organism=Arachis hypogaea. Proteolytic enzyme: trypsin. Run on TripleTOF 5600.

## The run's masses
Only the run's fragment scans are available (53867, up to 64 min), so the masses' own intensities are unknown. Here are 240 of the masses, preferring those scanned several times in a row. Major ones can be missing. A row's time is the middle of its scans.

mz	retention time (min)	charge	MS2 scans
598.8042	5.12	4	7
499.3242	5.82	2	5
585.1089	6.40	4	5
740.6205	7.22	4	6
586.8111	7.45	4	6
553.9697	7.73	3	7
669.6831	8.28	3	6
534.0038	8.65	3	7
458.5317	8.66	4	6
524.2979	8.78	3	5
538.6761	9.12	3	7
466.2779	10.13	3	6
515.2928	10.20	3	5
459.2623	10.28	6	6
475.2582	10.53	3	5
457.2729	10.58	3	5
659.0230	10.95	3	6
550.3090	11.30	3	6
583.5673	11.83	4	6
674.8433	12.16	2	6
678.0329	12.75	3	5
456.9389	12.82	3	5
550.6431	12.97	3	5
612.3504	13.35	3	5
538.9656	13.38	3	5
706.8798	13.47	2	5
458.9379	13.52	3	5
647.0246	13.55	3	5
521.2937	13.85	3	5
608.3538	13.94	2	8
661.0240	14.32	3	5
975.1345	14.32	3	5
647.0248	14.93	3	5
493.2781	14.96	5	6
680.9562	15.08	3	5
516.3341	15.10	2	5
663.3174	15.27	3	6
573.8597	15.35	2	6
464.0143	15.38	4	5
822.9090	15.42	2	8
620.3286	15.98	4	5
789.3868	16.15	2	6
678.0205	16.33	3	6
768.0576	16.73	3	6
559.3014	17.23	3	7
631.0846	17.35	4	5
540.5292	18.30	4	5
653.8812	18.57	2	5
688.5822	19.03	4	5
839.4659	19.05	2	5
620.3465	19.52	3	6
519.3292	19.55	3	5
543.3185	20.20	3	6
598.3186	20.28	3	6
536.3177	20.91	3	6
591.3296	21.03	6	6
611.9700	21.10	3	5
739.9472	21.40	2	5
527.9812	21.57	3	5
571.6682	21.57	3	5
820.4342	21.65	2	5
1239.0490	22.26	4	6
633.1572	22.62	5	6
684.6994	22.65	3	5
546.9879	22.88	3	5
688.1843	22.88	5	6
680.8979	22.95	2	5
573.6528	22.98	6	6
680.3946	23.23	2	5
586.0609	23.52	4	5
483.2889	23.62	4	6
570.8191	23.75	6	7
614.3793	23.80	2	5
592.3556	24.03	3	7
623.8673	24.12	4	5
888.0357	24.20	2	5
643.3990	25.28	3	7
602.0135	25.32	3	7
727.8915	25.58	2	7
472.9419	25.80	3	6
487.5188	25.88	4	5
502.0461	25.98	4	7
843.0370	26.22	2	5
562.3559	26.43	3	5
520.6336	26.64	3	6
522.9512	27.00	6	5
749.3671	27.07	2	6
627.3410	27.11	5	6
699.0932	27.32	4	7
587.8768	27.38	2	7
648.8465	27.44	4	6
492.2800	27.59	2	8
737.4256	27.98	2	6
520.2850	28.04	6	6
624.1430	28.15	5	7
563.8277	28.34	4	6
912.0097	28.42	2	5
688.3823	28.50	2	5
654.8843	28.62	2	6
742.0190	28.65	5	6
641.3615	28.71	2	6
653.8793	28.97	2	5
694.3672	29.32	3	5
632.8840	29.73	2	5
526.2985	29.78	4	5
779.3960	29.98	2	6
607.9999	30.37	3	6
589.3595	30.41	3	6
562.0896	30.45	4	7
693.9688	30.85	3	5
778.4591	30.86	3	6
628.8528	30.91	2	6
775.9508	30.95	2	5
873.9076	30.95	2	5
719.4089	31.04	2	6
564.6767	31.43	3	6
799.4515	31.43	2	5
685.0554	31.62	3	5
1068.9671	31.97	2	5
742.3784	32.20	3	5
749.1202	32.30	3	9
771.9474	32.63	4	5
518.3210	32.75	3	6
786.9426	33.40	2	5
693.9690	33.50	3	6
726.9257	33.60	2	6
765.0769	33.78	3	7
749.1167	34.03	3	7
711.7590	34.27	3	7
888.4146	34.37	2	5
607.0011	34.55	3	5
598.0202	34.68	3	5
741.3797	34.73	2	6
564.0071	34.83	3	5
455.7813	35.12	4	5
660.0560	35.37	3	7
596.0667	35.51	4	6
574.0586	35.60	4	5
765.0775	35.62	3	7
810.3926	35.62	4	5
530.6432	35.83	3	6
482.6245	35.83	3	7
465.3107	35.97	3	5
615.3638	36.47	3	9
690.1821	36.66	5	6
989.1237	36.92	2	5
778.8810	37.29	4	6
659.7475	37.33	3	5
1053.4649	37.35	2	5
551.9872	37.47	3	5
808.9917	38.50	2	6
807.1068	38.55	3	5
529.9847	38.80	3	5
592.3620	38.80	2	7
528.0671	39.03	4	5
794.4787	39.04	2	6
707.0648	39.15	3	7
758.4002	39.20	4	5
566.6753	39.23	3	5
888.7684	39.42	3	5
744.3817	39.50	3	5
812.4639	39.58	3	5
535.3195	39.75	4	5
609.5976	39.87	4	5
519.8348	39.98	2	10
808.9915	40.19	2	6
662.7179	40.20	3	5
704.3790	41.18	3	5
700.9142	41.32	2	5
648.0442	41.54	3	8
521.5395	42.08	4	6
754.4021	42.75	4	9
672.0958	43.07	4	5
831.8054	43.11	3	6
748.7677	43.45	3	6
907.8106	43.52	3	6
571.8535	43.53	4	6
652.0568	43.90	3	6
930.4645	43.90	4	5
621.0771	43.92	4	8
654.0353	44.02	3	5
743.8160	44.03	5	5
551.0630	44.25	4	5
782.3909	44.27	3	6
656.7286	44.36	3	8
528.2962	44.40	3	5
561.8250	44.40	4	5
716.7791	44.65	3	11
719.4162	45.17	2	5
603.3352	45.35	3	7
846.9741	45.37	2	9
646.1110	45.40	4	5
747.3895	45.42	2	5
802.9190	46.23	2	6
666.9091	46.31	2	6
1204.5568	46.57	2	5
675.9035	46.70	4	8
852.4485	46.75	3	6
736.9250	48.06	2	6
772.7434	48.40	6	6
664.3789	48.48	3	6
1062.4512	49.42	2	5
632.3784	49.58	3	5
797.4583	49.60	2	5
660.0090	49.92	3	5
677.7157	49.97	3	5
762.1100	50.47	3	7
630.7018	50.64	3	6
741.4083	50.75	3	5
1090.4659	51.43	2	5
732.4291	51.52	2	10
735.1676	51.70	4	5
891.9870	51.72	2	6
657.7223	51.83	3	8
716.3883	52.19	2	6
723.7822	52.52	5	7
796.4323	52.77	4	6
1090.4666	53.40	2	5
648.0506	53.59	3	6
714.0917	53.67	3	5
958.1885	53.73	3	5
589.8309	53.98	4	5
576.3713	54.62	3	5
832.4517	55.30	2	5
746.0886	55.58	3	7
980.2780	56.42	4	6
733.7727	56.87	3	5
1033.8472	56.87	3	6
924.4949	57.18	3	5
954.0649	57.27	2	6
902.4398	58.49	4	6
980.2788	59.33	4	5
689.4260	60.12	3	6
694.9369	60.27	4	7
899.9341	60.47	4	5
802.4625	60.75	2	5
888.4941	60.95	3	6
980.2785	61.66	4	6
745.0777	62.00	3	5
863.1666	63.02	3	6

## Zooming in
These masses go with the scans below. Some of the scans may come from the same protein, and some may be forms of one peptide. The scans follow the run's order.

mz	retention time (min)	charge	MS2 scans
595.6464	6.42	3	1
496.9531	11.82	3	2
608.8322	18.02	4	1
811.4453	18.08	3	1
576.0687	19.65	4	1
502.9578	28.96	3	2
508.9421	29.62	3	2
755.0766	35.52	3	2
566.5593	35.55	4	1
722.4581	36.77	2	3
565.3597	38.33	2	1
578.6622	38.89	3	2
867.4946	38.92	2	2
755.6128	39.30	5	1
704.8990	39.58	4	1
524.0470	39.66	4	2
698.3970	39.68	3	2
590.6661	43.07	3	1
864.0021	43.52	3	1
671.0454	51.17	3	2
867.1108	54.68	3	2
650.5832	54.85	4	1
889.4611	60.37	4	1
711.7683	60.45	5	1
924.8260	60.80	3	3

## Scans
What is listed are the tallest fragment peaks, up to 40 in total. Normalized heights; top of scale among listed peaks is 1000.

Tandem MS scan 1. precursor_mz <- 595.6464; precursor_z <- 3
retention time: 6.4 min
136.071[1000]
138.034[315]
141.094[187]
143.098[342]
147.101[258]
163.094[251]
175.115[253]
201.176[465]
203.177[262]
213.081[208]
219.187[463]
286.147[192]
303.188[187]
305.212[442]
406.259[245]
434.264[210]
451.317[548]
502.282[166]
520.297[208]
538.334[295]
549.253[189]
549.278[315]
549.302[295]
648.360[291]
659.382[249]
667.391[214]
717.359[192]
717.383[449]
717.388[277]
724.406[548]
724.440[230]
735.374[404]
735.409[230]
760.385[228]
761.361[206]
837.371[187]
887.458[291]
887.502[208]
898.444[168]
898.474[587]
Matches:
1. [+304.2054]-TNQSYYGESK[+304.2054] - very strong, 99%
What each peak is: y1 (451.317); y4 (724.406); b4-H2O (717.383); intact tag (305.212); b3 (648.360); b1 (406.259); y3 (667.391); b2 (520.297)

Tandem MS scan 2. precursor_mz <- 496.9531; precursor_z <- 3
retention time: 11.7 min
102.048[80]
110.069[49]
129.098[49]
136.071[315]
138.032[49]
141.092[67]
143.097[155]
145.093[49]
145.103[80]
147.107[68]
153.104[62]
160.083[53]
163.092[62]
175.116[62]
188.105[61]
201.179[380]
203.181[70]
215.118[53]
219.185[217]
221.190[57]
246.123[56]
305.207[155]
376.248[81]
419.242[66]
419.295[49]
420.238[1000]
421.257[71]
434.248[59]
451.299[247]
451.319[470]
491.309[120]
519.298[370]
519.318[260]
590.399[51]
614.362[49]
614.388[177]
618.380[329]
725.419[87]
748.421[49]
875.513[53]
Matches:
1. [+304.2054]-DVVEQYK[+304.2054] - very strong, 98%
What each peak is: b1 (420.238); y1 (451.319); b2 (519.298); b3 (618.380); y2 (614.388); a2 (491.309); y3-NH3 (725.419)

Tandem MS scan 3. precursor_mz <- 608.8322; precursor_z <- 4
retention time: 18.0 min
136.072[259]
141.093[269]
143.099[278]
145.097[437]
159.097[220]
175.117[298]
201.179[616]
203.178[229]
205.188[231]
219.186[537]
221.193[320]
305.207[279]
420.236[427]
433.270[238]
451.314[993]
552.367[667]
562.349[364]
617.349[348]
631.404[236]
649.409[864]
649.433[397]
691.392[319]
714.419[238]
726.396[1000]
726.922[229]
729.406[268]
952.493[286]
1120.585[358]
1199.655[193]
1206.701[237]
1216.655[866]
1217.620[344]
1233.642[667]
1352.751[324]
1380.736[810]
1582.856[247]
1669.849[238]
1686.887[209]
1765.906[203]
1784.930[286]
Matches:
1. [+304.2054]-DSTSTRPAIFAMSNPTK[+304.2054] - very strong, 99%
What each peak is: b11^2 (726.396); y1 (451.314); b9-NH3 (1216.655); y3 (649.409); b10 (1380.736); y2 (552.367); b1 (420.236); b8 (1120.585); b9^2 (617.349); b6 (952.493); b13 (1669.849); y3-H2O (631.404); b14-H2O (1765.906); y8 (1199.655)

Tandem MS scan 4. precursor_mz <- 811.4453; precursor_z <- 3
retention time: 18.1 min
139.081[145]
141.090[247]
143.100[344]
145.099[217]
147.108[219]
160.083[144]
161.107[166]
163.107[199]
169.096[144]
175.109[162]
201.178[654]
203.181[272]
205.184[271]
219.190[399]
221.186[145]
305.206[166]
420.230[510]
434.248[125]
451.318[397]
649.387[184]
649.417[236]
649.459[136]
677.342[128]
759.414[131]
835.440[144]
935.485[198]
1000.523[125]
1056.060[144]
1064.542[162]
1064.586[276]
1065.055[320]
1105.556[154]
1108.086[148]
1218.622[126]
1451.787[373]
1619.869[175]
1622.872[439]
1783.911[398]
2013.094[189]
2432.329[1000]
Matches:
1. [+304.2054]-DSTSTRPAIFAMSNPTK[+304.2054] - strong, 90%
What each peak is: prec (2432.329); b14 (1783.911); y1 (451.318); b11 (1451.787); y3 (649.417); b6-NH3 (935.485); y16 (2013.094); y12-NH3 (1619.869); b13^2 (835.440); b4-H2O (677.342)

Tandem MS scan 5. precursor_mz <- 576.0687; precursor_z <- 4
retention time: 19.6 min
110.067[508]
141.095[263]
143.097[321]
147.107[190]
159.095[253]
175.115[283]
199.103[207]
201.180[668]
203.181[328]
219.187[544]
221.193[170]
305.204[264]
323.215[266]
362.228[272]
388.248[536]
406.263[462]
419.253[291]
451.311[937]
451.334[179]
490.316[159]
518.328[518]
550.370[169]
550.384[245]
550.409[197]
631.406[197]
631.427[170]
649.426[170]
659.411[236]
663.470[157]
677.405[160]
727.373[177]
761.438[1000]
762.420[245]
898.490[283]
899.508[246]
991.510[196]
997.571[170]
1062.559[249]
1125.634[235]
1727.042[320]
Matches:
1. [+304.2054]-TIGTPETTAQVHPQLFTR - strong, 90%
What each peak is: y6 (761.438); b1 (406.263); y7 (898.490); b12-NH3^2 (762.420); b4-H2O (659.411); y9 (1125.634); a4 (649.426); y8 (997.571); b4 (677.405)

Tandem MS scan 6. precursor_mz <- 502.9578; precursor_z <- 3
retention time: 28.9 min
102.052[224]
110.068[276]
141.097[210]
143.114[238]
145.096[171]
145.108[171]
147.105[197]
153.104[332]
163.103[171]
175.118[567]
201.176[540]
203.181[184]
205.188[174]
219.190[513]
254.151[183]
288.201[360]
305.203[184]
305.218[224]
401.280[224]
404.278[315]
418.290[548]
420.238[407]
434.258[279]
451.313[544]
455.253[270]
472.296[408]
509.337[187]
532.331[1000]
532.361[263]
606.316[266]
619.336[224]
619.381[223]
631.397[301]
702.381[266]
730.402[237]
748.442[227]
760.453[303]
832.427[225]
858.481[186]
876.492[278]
Matches:
1. [+304.2054]-INVEQFPSLR - very strong, 98%
What each peak is: b2 (532.331); y1 (175.118); b1 (418.290); y4 (472.296); y2 (288.201); b4 (760.453); b3 (631.397); y4-NH3 (455.253); y6-NH3 (730.402)

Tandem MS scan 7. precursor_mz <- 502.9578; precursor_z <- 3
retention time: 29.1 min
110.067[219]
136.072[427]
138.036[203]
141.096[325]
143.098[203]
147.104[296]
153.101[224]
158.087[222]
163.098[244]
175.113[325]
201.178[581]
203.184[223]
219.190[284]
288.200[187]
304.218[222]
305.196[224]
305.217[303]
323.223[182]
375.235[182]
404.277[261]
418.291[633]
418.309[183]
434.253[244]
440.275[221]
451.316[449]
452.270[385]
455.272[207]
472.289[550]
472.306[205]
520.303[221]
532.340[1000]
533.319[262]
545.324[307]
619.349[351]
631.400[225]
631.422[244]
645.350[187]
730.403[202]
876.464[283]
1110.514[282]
Same precursor as scan 6 and at about the same time. Recurring here: scan 6's b1, b2, b3, y2 and y4.
Matches:
1. [+304.2054]-INVEQFPSLR - very strong, 99%
What each peak is: b2 (532.340); b1 (418.291); y4 (472.289); y5 (619.349); y7 (876.464); b3 (631.400); y2 (288.200); y3 (375.235)

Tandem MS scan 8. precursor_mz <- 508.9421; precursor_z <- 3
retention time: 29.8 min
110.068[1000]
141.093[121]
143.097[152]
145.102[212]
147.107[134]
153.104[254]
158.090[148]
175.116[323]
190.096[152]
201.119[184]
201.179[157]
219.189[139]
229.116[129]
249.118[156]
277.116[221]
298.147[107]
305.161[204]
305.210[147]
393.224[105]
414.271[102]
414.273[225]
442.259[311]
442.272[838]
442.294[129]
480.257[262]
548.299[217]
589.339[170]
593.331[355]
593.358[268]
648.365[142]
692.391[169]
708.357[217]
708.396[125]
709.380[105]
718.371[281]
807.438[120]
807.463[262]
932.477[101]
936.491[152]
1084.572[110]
Matches:
1. [+304.2054]-HFEVDLSAFR - very strong, 99%
What each peak is: b1 (442.272); y5 (593.331); y1 (175.116); b3 (718.371); y4 (480.257); a1 (414.273); internal FE (277.116); y6 (708.357); y2-NH3 (305.161); b2 (589.339); y8 (936.491); y1-NH3 (158.090); intact tag (305.210); internal EV (229.116); y7 (807.438); y3 (393.224); b5 (932.477)

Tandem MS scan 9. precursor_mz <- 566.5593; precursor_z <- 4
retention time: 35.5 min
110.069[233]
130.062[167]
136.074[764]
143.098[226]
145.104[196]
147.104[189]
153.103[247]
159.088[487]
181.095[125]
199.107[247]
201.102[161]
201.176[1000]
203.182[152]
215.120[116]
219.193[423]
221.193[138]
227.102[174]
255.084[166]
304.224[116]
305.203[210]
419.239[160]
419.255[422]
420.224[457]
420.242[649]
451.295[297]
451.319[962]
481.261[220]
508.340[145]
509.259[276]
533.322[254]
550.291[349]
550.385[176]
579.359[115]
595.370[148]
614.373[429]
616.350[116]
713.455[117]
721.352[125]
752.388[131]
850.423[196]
Matches:
1. [+304.2054]-NMWNPEYPTLVYK[+304.2054] - very strong, 99%
What each peak is: y1 (451.319); Imm-Y (136.074); y2 (614.373); b1 (419.255); b2 (550.291); b4 (850.423); y3 (713.455)

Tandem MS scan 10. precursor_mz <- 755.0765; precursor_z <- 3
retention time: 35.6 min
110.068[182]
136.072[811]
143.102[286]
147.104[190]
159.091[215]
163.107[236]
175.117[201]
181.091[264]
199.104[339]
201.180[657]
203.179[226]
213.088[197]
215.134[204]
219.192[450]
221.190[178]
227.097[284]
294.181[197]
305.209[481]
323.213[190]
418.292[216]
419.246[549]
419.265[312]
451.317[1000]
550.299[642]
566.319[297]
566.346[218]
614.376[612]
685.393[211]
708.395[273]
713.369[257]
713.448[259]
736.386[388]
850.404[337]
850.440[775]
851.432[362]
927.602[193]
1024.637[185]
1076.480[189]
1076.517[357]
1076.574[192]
Same neutral mass as scan 9, in a different charge state and at about the same time. Recurring here: that scan's b2, b4, y1, y2 and y3.
Matches:
1. [+304.2054]-NMWNPEYPTLVYK[+304.2054] - very strong, 99%
What each peak is: y1 (451.317); b2 (550.299); y2 (614.376); b3 (736.386); b6 (1076.517); b4 (850.404); y3 (713.448); Imm-W (159.091); y6 (1024.637)

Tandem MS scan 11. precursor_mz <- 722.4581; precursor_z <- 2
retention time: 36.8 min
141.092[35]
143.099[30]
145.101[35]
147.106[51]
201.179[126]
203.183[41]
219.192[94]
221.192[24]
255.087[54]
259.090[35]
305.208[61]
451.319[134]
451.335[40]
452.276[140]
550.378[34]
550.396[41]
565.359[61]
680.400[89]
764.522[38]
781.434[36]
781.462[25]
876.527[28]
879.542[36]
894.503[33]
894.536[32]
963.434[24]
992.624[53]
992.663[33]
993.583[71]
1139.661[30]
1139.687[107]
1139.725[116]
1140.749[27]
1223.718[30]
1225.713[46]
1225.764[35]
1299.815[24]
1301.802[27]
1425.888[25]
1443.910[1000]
Matches:
1. [+304.2054]-FLDTLVK[+304.2054] - very strong, 99%
What each peak is: b1 (452.276); y1 (451.319); b3 (680.400); b6 (993.583); b2 (565.359); y6 (992.624); y4 (764.522); b4 (781.434); y5 (879.542); y2 (550.378); b5 (894.536); b5-H2O (876.527)

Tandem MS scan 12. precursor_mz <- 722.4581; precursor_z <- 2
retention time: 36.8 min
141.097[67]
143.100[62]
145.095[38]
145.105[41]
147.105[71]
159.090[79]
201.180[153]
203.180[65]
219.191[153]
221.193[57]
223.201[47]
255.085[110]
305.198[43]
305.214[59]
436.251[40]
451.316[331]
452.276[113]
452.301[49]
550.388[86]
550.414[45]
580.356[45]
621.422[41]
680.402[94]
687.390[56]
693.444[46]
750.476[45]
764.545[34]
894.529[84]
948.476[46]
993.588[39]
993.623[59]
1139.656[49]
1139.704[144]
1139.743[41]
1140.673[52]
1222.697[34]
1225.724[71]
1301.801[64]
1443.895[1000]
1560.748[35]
The same precursor as scan 11 and at about the same time. The peaks in common include that scan's b1, b3, b5, b6, y1 and y2.
Matches:
1. [+304.2054]-FLDTLVK[+304.2054] - strong, 90%
What each peak is: prec (1443.895); y1 (451.316); b1 (452.276); b3 (680.402); y2 (550.388); b5 (894.529); intact tag (305.214); b6 (993.588)

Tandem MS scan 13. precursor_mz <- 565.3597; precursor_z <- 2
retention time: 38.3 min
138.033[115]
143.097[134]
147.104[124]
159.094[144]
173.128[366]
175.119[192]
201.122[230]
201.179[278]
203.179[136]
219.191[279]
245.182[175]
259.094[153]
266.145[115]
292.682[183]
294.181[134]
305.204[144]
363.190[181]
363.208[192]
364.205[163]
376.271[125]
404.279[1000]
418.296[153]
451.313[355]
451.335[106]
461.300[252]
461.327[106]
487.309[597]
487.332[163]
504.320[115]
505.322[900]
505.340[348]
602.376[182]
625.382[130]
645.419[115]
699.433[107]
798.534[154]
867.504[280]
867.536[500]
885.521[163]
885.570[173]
Matches:
1. [+304.2054]-VTPPVSLI - very weak, 30%
2. [+304.2054]-VTPPVSLL - very weak, 30%
These differ only by I and L, which have the same mass.
What each peak is under the best match: b1 (404.279); b2 (505.322); b2-H2O (487.309); b6-H2O (867.504); b3 (602.376); y2 (245.182); b6 (885.521); y6 (625.382); b4 (699.433)

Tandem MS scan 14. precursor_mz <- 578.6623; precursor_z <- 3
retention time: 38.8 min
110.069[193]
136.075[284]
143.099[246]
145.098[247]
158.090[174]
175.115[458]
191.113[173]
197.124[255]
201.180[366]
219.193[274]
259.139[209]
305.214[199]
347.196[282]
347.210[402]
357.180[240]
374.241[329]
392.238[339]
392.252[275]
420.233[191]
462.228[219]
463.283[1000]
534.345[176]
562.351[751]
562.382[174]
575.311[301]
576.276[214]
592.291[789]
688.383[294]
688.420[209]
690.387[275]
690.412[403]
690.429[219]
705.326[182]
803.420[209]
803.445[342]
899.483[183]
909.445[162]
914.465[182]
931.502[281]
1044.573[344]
Matches:
1. [+304.2054]-SAVQLQDLLDATR - very strong, 99%
What each peak is: b2 (463.283); b3 (562.351); b4 (690.412); y3 (347.210); y9 (1044.573); b1 (392.238); y5 (575.311); y8 (931.502); internal LQD (357.180); y4 (462.228); y7 (803.420); y2-NH3 (259.139); intact tag (305.214); y8-NH3 (914.465); a3 (534.345); y1-NH3 (158.090)

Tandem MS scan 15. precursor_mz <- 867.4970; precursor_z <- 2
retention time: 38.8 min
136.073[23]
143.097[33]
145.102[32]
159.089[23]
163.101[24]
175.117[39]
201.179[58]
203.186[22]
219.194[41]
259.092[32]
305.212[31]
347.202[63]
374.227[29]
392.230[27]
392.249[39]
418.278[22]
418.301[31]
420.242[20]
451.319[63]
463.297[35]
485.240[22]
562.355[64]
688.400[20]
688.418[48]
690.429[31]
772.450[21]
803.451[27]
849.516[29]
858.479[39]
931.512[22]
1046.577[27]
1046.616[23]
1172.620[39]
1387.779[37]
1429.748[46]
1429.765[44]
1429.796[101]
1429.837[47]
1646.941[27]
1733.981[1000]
Matches:
1. [+304.2054]-SAVQLQDLLDATR - strong, 90%
What each peak is: prec (1733.981); b3 (562.355); y3 (347.202); b1 (392.249); y10 (1172.620); y1 (175.117); prec-H2O^2 (858.479); b10 (1387.779); intact tag (305.212); b7 (1046.577); y6 (688.400)

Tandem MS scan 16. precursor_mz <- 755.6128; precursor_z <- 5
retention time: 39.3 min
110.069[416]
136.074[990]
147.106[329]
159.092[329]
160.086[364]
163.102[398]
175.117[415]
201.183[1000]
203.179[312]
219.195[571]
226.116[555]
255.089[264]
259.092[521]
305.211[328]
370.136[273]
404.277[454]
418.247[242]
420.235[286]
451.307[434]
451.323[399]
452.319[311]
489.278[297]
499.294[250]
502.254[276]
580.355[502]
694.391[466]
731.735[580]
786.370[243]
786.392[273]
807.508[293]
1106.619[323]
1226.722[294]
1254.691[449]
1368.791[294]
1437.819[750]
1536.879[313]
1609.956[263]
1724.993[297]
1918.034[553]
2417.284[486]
Matches:
1. [+304.2054]-K[+304.2054]MEAWLIENHGFQPQYAVSELNEK[+304.2054] - strong, 90%
What each peak is: Imm-Y (136.074); b13^3 (731.735); b11 (1918.034); y2 (580.355); y3 (694.391); b5 (1254.691); Imm-H (110.069); y1 (451.323); Imm-W (159.092); intact tag (305.211); b3^2 (499.294)

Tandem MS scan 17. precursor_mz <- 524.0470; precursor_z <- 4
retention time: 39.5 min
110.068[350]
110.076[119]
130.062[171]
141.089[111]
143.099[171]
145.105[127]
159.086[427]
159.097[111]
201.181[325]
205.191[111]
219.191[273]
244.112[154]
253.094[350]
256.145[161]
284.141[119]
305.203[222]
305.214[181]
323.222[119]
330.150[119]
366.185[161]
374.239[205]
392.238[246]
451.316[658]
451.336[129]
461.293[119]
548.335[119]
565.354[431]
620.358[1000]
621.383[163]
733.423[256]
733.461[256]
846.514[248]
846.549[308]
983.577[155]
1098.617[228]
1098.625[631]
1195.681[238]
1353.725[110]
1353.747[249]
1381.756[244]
Matches:
1. [+304.2054]-SLDILHDPWFNK[+304.2054] - very strong, 99%
What each peak is: b3 (620.358); y1 (451.316); y2 (565.354); a9 (1353.747); b5 (846.514); b1 (392.238); b9 (1381.756); b8 (1195.681); b7 (1098.617); b6 (983.577); y2-NH3 (548.335)

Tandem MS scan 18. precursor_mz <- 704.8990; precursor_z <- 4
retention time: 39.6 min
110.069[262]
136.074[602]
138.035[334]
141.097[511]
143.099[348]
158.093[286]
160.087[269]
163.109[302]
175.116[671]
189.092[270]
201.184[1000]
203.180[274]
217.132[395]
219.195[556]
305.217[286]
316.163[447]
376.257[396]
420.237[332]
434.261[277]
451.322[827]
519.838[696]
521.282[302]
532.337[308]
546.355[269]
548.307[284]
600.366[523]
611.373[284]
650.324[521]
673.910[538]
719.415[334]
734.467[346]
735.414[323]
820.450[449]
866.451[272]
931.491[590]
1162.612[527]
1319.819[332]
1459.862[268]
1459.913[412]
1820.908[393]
Matches:
1. [+304.2054]-K[+304.2054]LYGEFLINAQGEDVVSGIR - strong, 90%
What each peak is: y1 (175.116); Imm-Y (136.074); y9 (931.491); b6^2 (673.910); b5^2 (600.366); y1-NH3 (158.093); b7 (1459.862)

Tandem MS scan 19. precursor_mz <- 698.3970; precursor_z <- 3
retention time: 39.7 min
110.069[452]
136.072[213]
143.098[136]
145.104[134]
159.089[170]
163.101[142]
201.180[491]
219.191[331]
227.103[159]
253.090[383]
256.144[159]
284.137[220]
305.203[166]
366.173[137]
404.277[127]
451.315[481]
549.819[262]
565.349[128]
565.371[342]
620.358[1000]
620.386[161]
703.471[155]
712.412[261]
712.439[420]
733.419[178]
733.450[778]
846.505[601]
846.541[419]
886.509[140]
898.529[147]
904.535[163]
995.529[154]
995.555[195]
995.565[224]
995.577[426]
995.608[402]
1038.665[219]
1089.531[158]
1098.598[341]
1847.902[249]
Same neutral mass as scan 17, in a different charge state and at about the same time. The peaks in common include that scan's b3, b7 and y1.
Matches:
1. [+304.2054]-SLDILHDPWFNK[+304.2054] - very strong, 99%
What each peak is: b3 (620.358); b4 (733.450); y1 (451.315); Imm-H (110.069); y3 (712.439); b5 (846.541); y2 (565.371); b7 (1098.598); b7^2 (549.819); y5 (995.565); Imm-W (159.089); y4 (898.529)

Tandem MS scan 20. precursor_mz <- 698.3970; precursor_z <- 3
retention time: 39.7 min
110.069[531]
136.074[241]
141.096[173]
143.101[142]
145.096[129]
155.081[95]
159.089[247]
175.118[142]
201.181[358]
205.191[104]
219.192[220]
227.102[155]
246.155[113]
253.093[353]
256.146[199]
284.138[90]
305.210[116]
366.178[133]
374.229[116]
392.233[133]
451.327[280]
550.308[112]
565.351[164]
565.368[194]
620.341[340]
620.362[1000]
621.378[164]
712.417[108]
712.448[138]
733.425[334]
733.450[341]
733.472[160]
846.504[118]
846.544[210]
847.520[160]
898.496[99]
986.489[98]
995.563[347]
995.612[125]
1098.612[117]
Same precursor as scan 19 and at about the same time. Recurring here: that scan's b3, b4, b5, b7, y1, y2 and y5.
Matches:
1. [+304.2054]-SLDILHDPWFNK[+304.2054] - very strong, 99%
What each peak is: b3 (620.362); Imm-H (110.069); y5 (995.563); b4 (733.450); y1 (451.327); Imm-W (159.089); b5 (846.544); y2 (565.368); internal LHD (366.178); b7 (1098.612); y3 (712.417); y4 (898.496)

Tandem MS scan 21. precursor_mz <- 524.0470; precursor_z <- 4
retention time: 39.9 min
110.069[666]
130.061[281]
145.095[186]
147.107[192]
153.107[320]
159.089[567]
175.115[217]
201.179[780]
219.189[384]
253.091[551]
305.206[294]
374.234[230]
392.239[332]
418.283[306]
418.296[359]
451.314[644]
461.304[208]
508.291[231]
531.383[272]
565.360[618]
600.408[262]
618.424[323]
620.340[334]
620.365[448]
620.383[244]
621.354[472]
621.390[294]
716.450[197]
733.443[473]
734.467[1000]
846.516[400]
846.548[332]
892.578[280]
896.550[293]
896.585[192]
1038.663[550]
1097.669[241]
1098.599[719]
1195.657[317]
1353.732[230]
Same precursor as scan 17 and at about the same time. Recurring here: that scan's b1, b3, b5, b7, b8, y1 and y2.
Matches:
1. [+304.2054]-SLDILHDPWFNK[+304.2054] - very strong, 99%
What each peak is: b7 (1098.599); Imm-H (110.069); y1 (451.314); y2 (565.360); Imm-W (159.089); b4 (733.443); b3 (620.365); b5 (846.516); b1 (392.239); b8 (1195.657)

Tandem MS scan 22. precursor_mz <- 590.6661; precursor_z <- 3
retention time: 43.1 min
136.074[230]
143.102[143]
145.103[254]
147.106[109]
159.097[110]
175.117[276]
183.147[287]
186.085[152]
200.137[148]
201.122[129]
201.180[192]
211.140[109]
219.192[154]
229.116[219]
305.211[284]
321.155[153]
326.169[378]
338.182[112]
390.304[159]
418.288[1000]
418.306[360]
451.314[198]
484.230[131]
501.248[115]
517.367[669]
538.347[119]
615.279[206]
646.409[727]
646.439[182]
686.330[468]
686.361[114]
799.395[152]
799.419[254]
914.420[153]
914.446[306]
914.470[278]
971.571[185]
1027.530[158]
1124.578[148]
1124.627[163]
Matches:
1. [+304.2054]-LVEPLDIANYYR - very strong, 99%
What each peak is: b3 (646.409); b2 (517.367); y5 (686.330); internal VEP (326.169); y7 (914.446); intact tag (305.211); y1 (175.117); y6 (799.419); Imm-Y (136.074); y4 (615.279); b6 (971.571); a1 (390.304); y8 (1027.530); y2-NH3 (321.155); y9 (1124.578); y3 (501.248); y2 (338.182)

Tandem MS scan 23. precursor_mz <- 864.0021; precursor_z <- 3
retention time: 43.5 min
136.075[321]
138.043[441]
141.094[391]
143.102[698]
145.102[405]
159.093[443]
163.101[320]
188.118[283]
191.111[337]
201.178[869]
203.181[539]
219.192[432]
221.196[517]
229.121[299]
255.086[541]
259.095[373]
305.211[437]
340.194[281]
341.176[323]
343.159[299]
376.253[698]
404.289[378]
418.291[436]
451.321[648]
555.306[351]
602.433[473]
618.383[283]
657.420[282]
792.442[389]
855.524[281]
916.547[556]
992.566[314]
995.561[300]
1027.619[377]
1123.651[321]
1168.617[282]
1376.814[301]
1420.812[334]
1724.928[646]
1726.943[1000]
Matches: unidentified

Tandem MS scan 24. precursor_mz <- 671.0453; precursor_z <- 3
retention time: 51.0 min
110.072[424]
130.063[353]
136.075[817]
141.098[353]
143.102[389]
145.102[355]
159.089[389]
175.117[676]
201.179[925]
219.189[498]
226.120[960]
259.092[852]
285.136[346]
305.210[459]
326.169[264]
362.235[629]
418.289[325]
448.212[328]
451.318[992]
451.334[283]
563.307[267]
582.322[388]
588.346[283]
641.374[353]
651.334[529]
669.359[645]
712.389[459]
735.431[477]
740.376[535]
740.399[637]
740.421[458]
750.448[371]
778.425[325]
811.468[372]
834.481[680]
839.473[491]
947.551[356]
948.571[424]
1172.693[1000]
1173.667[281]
Matches:
1. [+304.2054]-GYGSAVPQIVFWNLR - very strong, 99%
What each peak is: Imm-Y (136.075); y6 (834.481); y1 (175.117); b4 (669.359); b5 (740.399); b1 (362.235); b4-H2O (651.334); b6 (839.473); Imm-W (159.089); b3 (582.322); a6 (811.468); y7 (947.551)

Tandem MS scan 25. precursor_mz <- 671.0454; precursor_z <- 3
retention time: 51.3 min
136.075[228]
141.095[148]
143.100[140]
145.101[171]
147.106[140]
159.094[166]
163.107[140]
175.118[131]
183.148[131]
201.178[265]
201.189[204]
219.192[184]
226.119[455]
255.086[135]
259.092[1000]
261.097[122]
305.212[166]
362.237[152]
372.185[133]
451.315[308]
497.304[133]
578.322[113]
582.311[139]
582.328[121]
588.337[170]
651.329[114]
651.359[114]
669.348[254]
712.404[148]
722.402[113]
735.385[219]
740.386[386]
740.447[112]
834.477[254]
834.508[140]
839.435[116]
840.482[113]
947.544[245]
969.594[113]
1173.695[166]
The same precursor as scan 24 and at about the same time. The peaks in common include scan 24's b1, b3, b4, b5, y1, y6 and y7.
Matches:
1. [+304.2054]-GYGSAVPQIVFWNLR - very strong, 99%
What each peak is: b5 (740.386); b4 (669.348); y6 (834.477); y7 (947.544); Imm-Y (136.075); y5 (735.385); y4 (588.337); intact tag (305.212); Imm-W (159.094); b1 (362.237); b3 (582.311); a2 (497.304); y1 (175.118); b4-H2O (651.329); y9-NH3^2 (578.322)

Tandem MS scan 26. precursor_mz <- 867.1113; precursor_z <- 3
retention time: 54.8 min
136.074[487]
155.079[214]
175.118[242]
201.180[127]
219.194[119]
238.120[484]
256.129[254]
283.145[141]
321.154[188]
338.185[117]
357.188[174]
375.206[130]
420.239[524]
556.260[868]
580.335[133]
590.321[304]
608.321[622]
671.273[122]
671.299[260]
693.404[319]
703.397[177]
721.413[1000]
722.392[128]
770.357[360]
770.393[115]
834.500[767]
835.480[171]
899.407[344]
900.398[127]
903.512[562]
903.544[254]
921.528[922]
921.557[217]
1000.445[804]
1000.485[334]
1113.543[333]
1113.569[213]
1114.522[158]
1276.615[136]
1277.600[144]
Matches:
1. [+304.2054]-DTSLLSPGTFYLTEVDSMYR - very strong, 99%
What each peak is: b4 (721.413); b6 (921.528); y4 (556.260); y8 (1000.445); b5 (834.500); b3 (608.321); b6-H2O (903.512); b1 (420.239); Imm-Y (136.074); internal PGT-H2O (238.120); y6 (770.357); y7 (899.407); y9 (1113.543); b3-H2O (590.321); internal PGT (256.129); y1 (175.118); y2-NH3 (321.154); b4-H2O (703.397); y10 (1276.615); a3 (580.335); y5 (671.273); y2 (338.185)

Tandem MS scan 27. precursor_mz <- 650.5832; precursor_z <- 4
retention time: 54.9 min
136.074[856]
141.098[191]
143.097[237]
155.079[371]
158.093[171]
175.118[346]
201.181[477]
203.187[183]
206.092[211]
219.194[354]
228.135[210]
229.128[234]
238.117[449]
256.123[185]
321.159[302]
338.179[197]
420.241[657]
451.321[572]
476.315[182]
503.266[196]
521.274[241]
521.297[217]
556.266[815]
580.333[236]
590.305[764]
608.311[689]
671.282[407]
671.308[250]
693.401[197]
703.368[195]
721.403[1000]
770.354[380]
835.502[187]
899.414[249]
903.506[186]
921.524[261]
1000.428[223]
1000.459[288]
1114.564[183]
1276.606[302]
Same neutral mass as scan 26, in a different charge state and at about the same time. The peaks in common include that scan's b6, y1, y2, y4, y5, y6, y8 and y10.
Matches:
1. [+304.2054]-DTSLLSPGTFYLTEVDSMYR - very strong, 99%
What each peak is: b4 (721.403); Imm-Y (136.074); y4 (556.266); b3-H2O (590.305); b3 (608.311); b1 (420.241); y5 (671.282); y6 (770.354); y1 (175.118); y10 (1276.606); y2-NH3 (321.159); b6 (921.524); a3 (580.333); y8 (1000.428); b2 (521.297); y2 (338.179); b6-H2O (903.506); y1-NH3 (158.093)

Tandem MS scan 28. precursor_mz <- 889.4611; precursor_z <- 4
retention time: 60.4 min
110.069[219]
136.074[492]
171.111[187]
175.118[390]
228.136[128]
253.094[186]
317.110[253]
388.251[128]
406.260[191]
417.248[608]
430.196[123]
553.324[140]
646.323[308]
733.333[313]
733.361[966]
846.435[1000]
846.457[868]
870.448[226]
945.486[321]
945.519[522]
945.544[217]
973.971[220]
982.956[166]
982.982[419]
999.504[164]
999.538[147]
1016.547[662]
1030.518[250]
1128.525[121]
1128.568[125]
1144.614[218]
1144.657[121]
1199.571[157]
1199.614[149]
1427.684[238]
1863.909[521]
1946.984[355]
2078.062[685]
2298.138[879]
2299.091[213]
Matches:
1. [+304.2054]-TFSTEEEALDLAHDTIYGLGAAVISNDLER - very strong, 99%
What each peak is: y7 (846.435); y6 (733.361); b18 (2298.138); y16^2 (846.457); b16 (2078.062); y9 (1016.547); y3 (417.248); b14 (1863.909); Imm-Y (136.074); b15^2 (982.982); y1 (175.118); y8 (945.486); y5 (646.323); internal SND (317.110); b16-H2O^2 (1030.518); b10 (1427.684); b5 (870.448); b15-H2O^2 (973.971); Imm-H (110.069); y11 (1144.614); b1 (406.260); internal HD (253.094); b6 (999.504); b8 (1199.571); b2 (553.324); internal GLG (228.136); internal ISND (430.196); b7 (1128.525)

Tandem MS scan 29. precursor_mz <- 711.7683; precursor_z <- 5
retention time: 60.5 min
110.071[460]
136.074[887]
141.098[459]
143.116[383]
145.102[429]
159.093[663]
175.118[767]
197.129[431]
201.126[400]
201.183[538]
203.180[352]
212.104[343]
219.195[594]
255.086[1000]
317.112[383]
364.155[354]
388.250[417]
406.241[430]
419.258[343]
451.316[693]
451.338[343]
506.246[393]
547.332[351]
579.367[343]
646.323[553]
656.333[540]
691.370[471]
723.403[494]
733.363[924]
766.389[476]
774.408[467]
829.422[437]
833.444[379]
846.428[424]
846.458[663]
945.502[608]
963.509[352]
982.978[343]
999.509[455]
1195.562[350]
The same neutral mass as scan 28, at another charge and at about the same time. Recurring here: scan 28's b6, b15^2, y1, y5, y7, y8 and y16^2.
Matches:
1. [+304.2054]-TFSTEEEALDLAHDTIYGLGAAVISNDLER - weak, 60%
What each peak is: Imm-Y (136.074); y1 (175.118); y16^2 (846.458); y8 (945.502); y5 (646.323); b4-H2O (723.403); Imm-H (110.071); b6 (999.509); y7-NH3 (829.422); y7 (846.428); internal SND (317.112); y18-H2O^2 (963.509); b15^2 (982.978)

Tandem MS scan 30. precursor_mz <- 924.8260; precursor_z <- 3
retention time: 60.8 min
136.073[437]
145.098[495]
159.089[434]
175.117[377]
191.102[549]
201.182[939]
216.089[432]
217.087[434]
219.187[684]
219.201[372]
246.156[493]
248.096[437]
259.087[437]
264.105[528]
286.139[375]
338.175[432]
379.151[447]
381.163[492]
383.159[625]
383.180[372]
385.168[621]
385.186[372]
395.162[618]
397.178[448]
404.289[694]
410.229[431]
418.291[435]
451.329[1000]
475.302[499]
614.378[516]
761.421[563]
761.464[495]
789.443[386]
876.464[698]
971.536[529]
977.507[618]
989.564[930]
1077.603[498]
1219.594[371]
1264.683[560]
Matches:
1. [+304.2054]-NQLESLLC[+57.0215]M[+15.9949]LSTISTPNLVYR - strong, 85%
What each peak is: b6 (989.564); b5 (876.464); y6 (761.421); b6-H2O (971.536); Imm-Y (136.073); y2 (338.175); b4 (789.443); y1 (175.117)

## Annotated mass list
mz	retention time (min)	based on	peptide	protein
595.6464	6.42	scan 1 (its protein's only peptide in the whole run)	[+304.2054]-TNQSYYGESK[+304.2054]	Eukaryotic translation initiation factor 2A (A0A444X2Q7) (rests on one peptide)
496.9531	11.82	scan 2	[+304.2054]-DVVEQYK[+304.2054]	Pyruvate, phosphate dikinase (A0A445AX60)
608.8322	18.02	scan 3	[+304.2054]-DSTSTRPAIFAMSNPTK[+304.2054]	Malic enzyme (A0A445EIS2)
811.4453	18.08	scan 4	[+304.2054]-DSTSTRPAIFAMSNPTK[+304.2054]	Malic enzyme (A0A445EIS2)
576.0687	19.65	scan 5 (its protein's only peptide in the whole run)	[+304.2054]-TIGTPETTAQVHPQLFTR	FAD dependent oxidoreductase domain-containing protein (A0A445ETM4) (rests on one peptide)
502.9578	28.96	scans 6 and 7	[+304.2054]-INVEQFPSLR	Uncharacterized protein (A0A444Z2S1)
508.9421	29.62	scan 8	[+304.2054]-HFEVDLSAFR	Delta(24)-sterol reductase (A0A445A7Z2)
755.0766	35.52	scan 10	[+304.2054]-NMWNPEYPTLVYK[+304.2054]	Malic enzyme (A0A445EIS2)
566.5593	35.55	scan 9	[+304.2054]-NMWNPEYPTLVYK[+304.2054]	Malic enzyme (A0A445EIS2)
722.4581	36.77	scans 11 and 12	[+304.2054]-FLDTLVK[+304.2054]	aminobutyraldehyde dehydrogenase (A0A445B0H8)
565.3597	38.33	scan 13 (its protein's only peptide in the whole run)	[+304.2054]-VTPPVSLI (only a guess)	Carbonic anhydrase (A0A444ZV68), if the peptide is right (rests on one peptide)
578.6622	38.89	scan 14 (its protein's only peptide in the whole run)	[+304.2054]-SAVQLQDLLDATR	Inositol hexakisphosphate and diphosphoinositol-pentakisphosphate kinase (A0A445DC04) (rests on one peptide)
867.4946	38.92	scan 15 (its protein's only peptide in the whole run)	[+304.2054]-SAVQLQDLLDATR	Inositol hexakisphosphate and diphosphoinositol-pentakisphosphate kinase (A0A445DC04) (rests on one peptide)
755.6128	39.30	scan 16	[+304.2054]-K[+304.2054]MEAWLIENHGFQPQYAVSELNEK[+304.2054]	Delta(24)-sterol reductase (A0A445A7Z2)
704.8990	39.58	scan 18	[+304.2054]-K[+304.2054]LYGEFLINAQGEDVVSGIR	Pyruvate, phosphate dikinase (A0A445AX60)
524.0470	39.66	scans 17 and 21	[+304.2054]-SLDILHDPWFNK[+304.2054]	Malic enzyme (A0A445EIS2)
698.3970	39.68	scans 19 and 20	[+304.2054]-SLDILHDPWFNK[+304.2054]	Malic enzyme (A0A445EIS2)
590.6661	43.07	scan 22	[+304.2054]-LVEPLDIANYYR	Uncharacterized protein (A0A444Z2S1)
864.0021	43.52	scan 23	unknown	-
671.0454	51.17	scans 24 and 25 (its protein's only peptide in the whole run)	[+304.2054]-GYGSAVPQIVFWNLR	Plant/T31B5-30 protein (A0A444YF27) (rests on one peptide)
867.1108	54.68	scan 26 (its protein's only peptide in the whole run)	[+304.2054]-DTSLLSPGTFYLTEVDSMYR	Hydroxymethylglutaryl-CoA synthase (A0A444Z990) (rests on one peptide)
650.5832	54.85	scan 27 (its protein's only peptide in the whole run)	[+304.2054]-DTSLLSPGTFYLTEVDSMYR	Hydroxymethylglutaryl-CoA synthase (A0A444Z990) (rests on one peptide)
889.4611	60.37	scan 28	[+304.2054]-TFSTEEEALDLAHDTIYGLGAAVISNDLER	aminobutyraldehyde dehydrogenase (A0A445B0H8)
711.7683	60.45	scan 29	[+304.2054]-TFSTEEEALDLAHDTIYGLGAAVISNDLER (uncertain)	aminobutyraldehyde dehydrogenase (A0A445B0H8), if the peptide is right
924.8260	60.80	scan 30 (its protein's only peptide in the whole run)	[+304.2054]-NQLESLLC[+57.0215]M[+15.9949]LSTISTPNLVYR	Uncharacterized protein (A0A444Z6L1) (rests on one peptide)

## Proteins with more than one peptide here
- Scans 2 and 18: 2 peptides of Pyruvate, phosphate dikinase (Ahy_B01g055796, A0A445AX60). These scans cover residues 184-190 and 299-318 of its 901 residues.
- Scans 3, 4, 9, 10, 17, 19, 20 and 21: 3 peptides of Malic enzyme (Ahy_A02g010012, A0A445EIS2). These scans cover residues 45-56, 450-466 and 608-620 of its 622 residues.
- Scans 6, 7 and 22: 2 peptides of Uncharacterized protein (Ahy_B05g076171, A0A444Z2S1). These scans cover residues 74-83 and 486-497 of its 613 residues.
- Scans 8 and 16: 2 peptides of Delta(24)-sterol reductase (Ahy_B03g067855, A0A445A7Z2). These scans cover residues 106-115 and 483-506 of its 567 residues.
- Scans 11, 12 and 28: 2 peptides of aminobutyraldehyde dehydrogenase (Ahy_B01g057143, A0A445B0H8). These scans cover residues 310-316 and 403-432 of its 520 residues. Scan 29 may belong here too.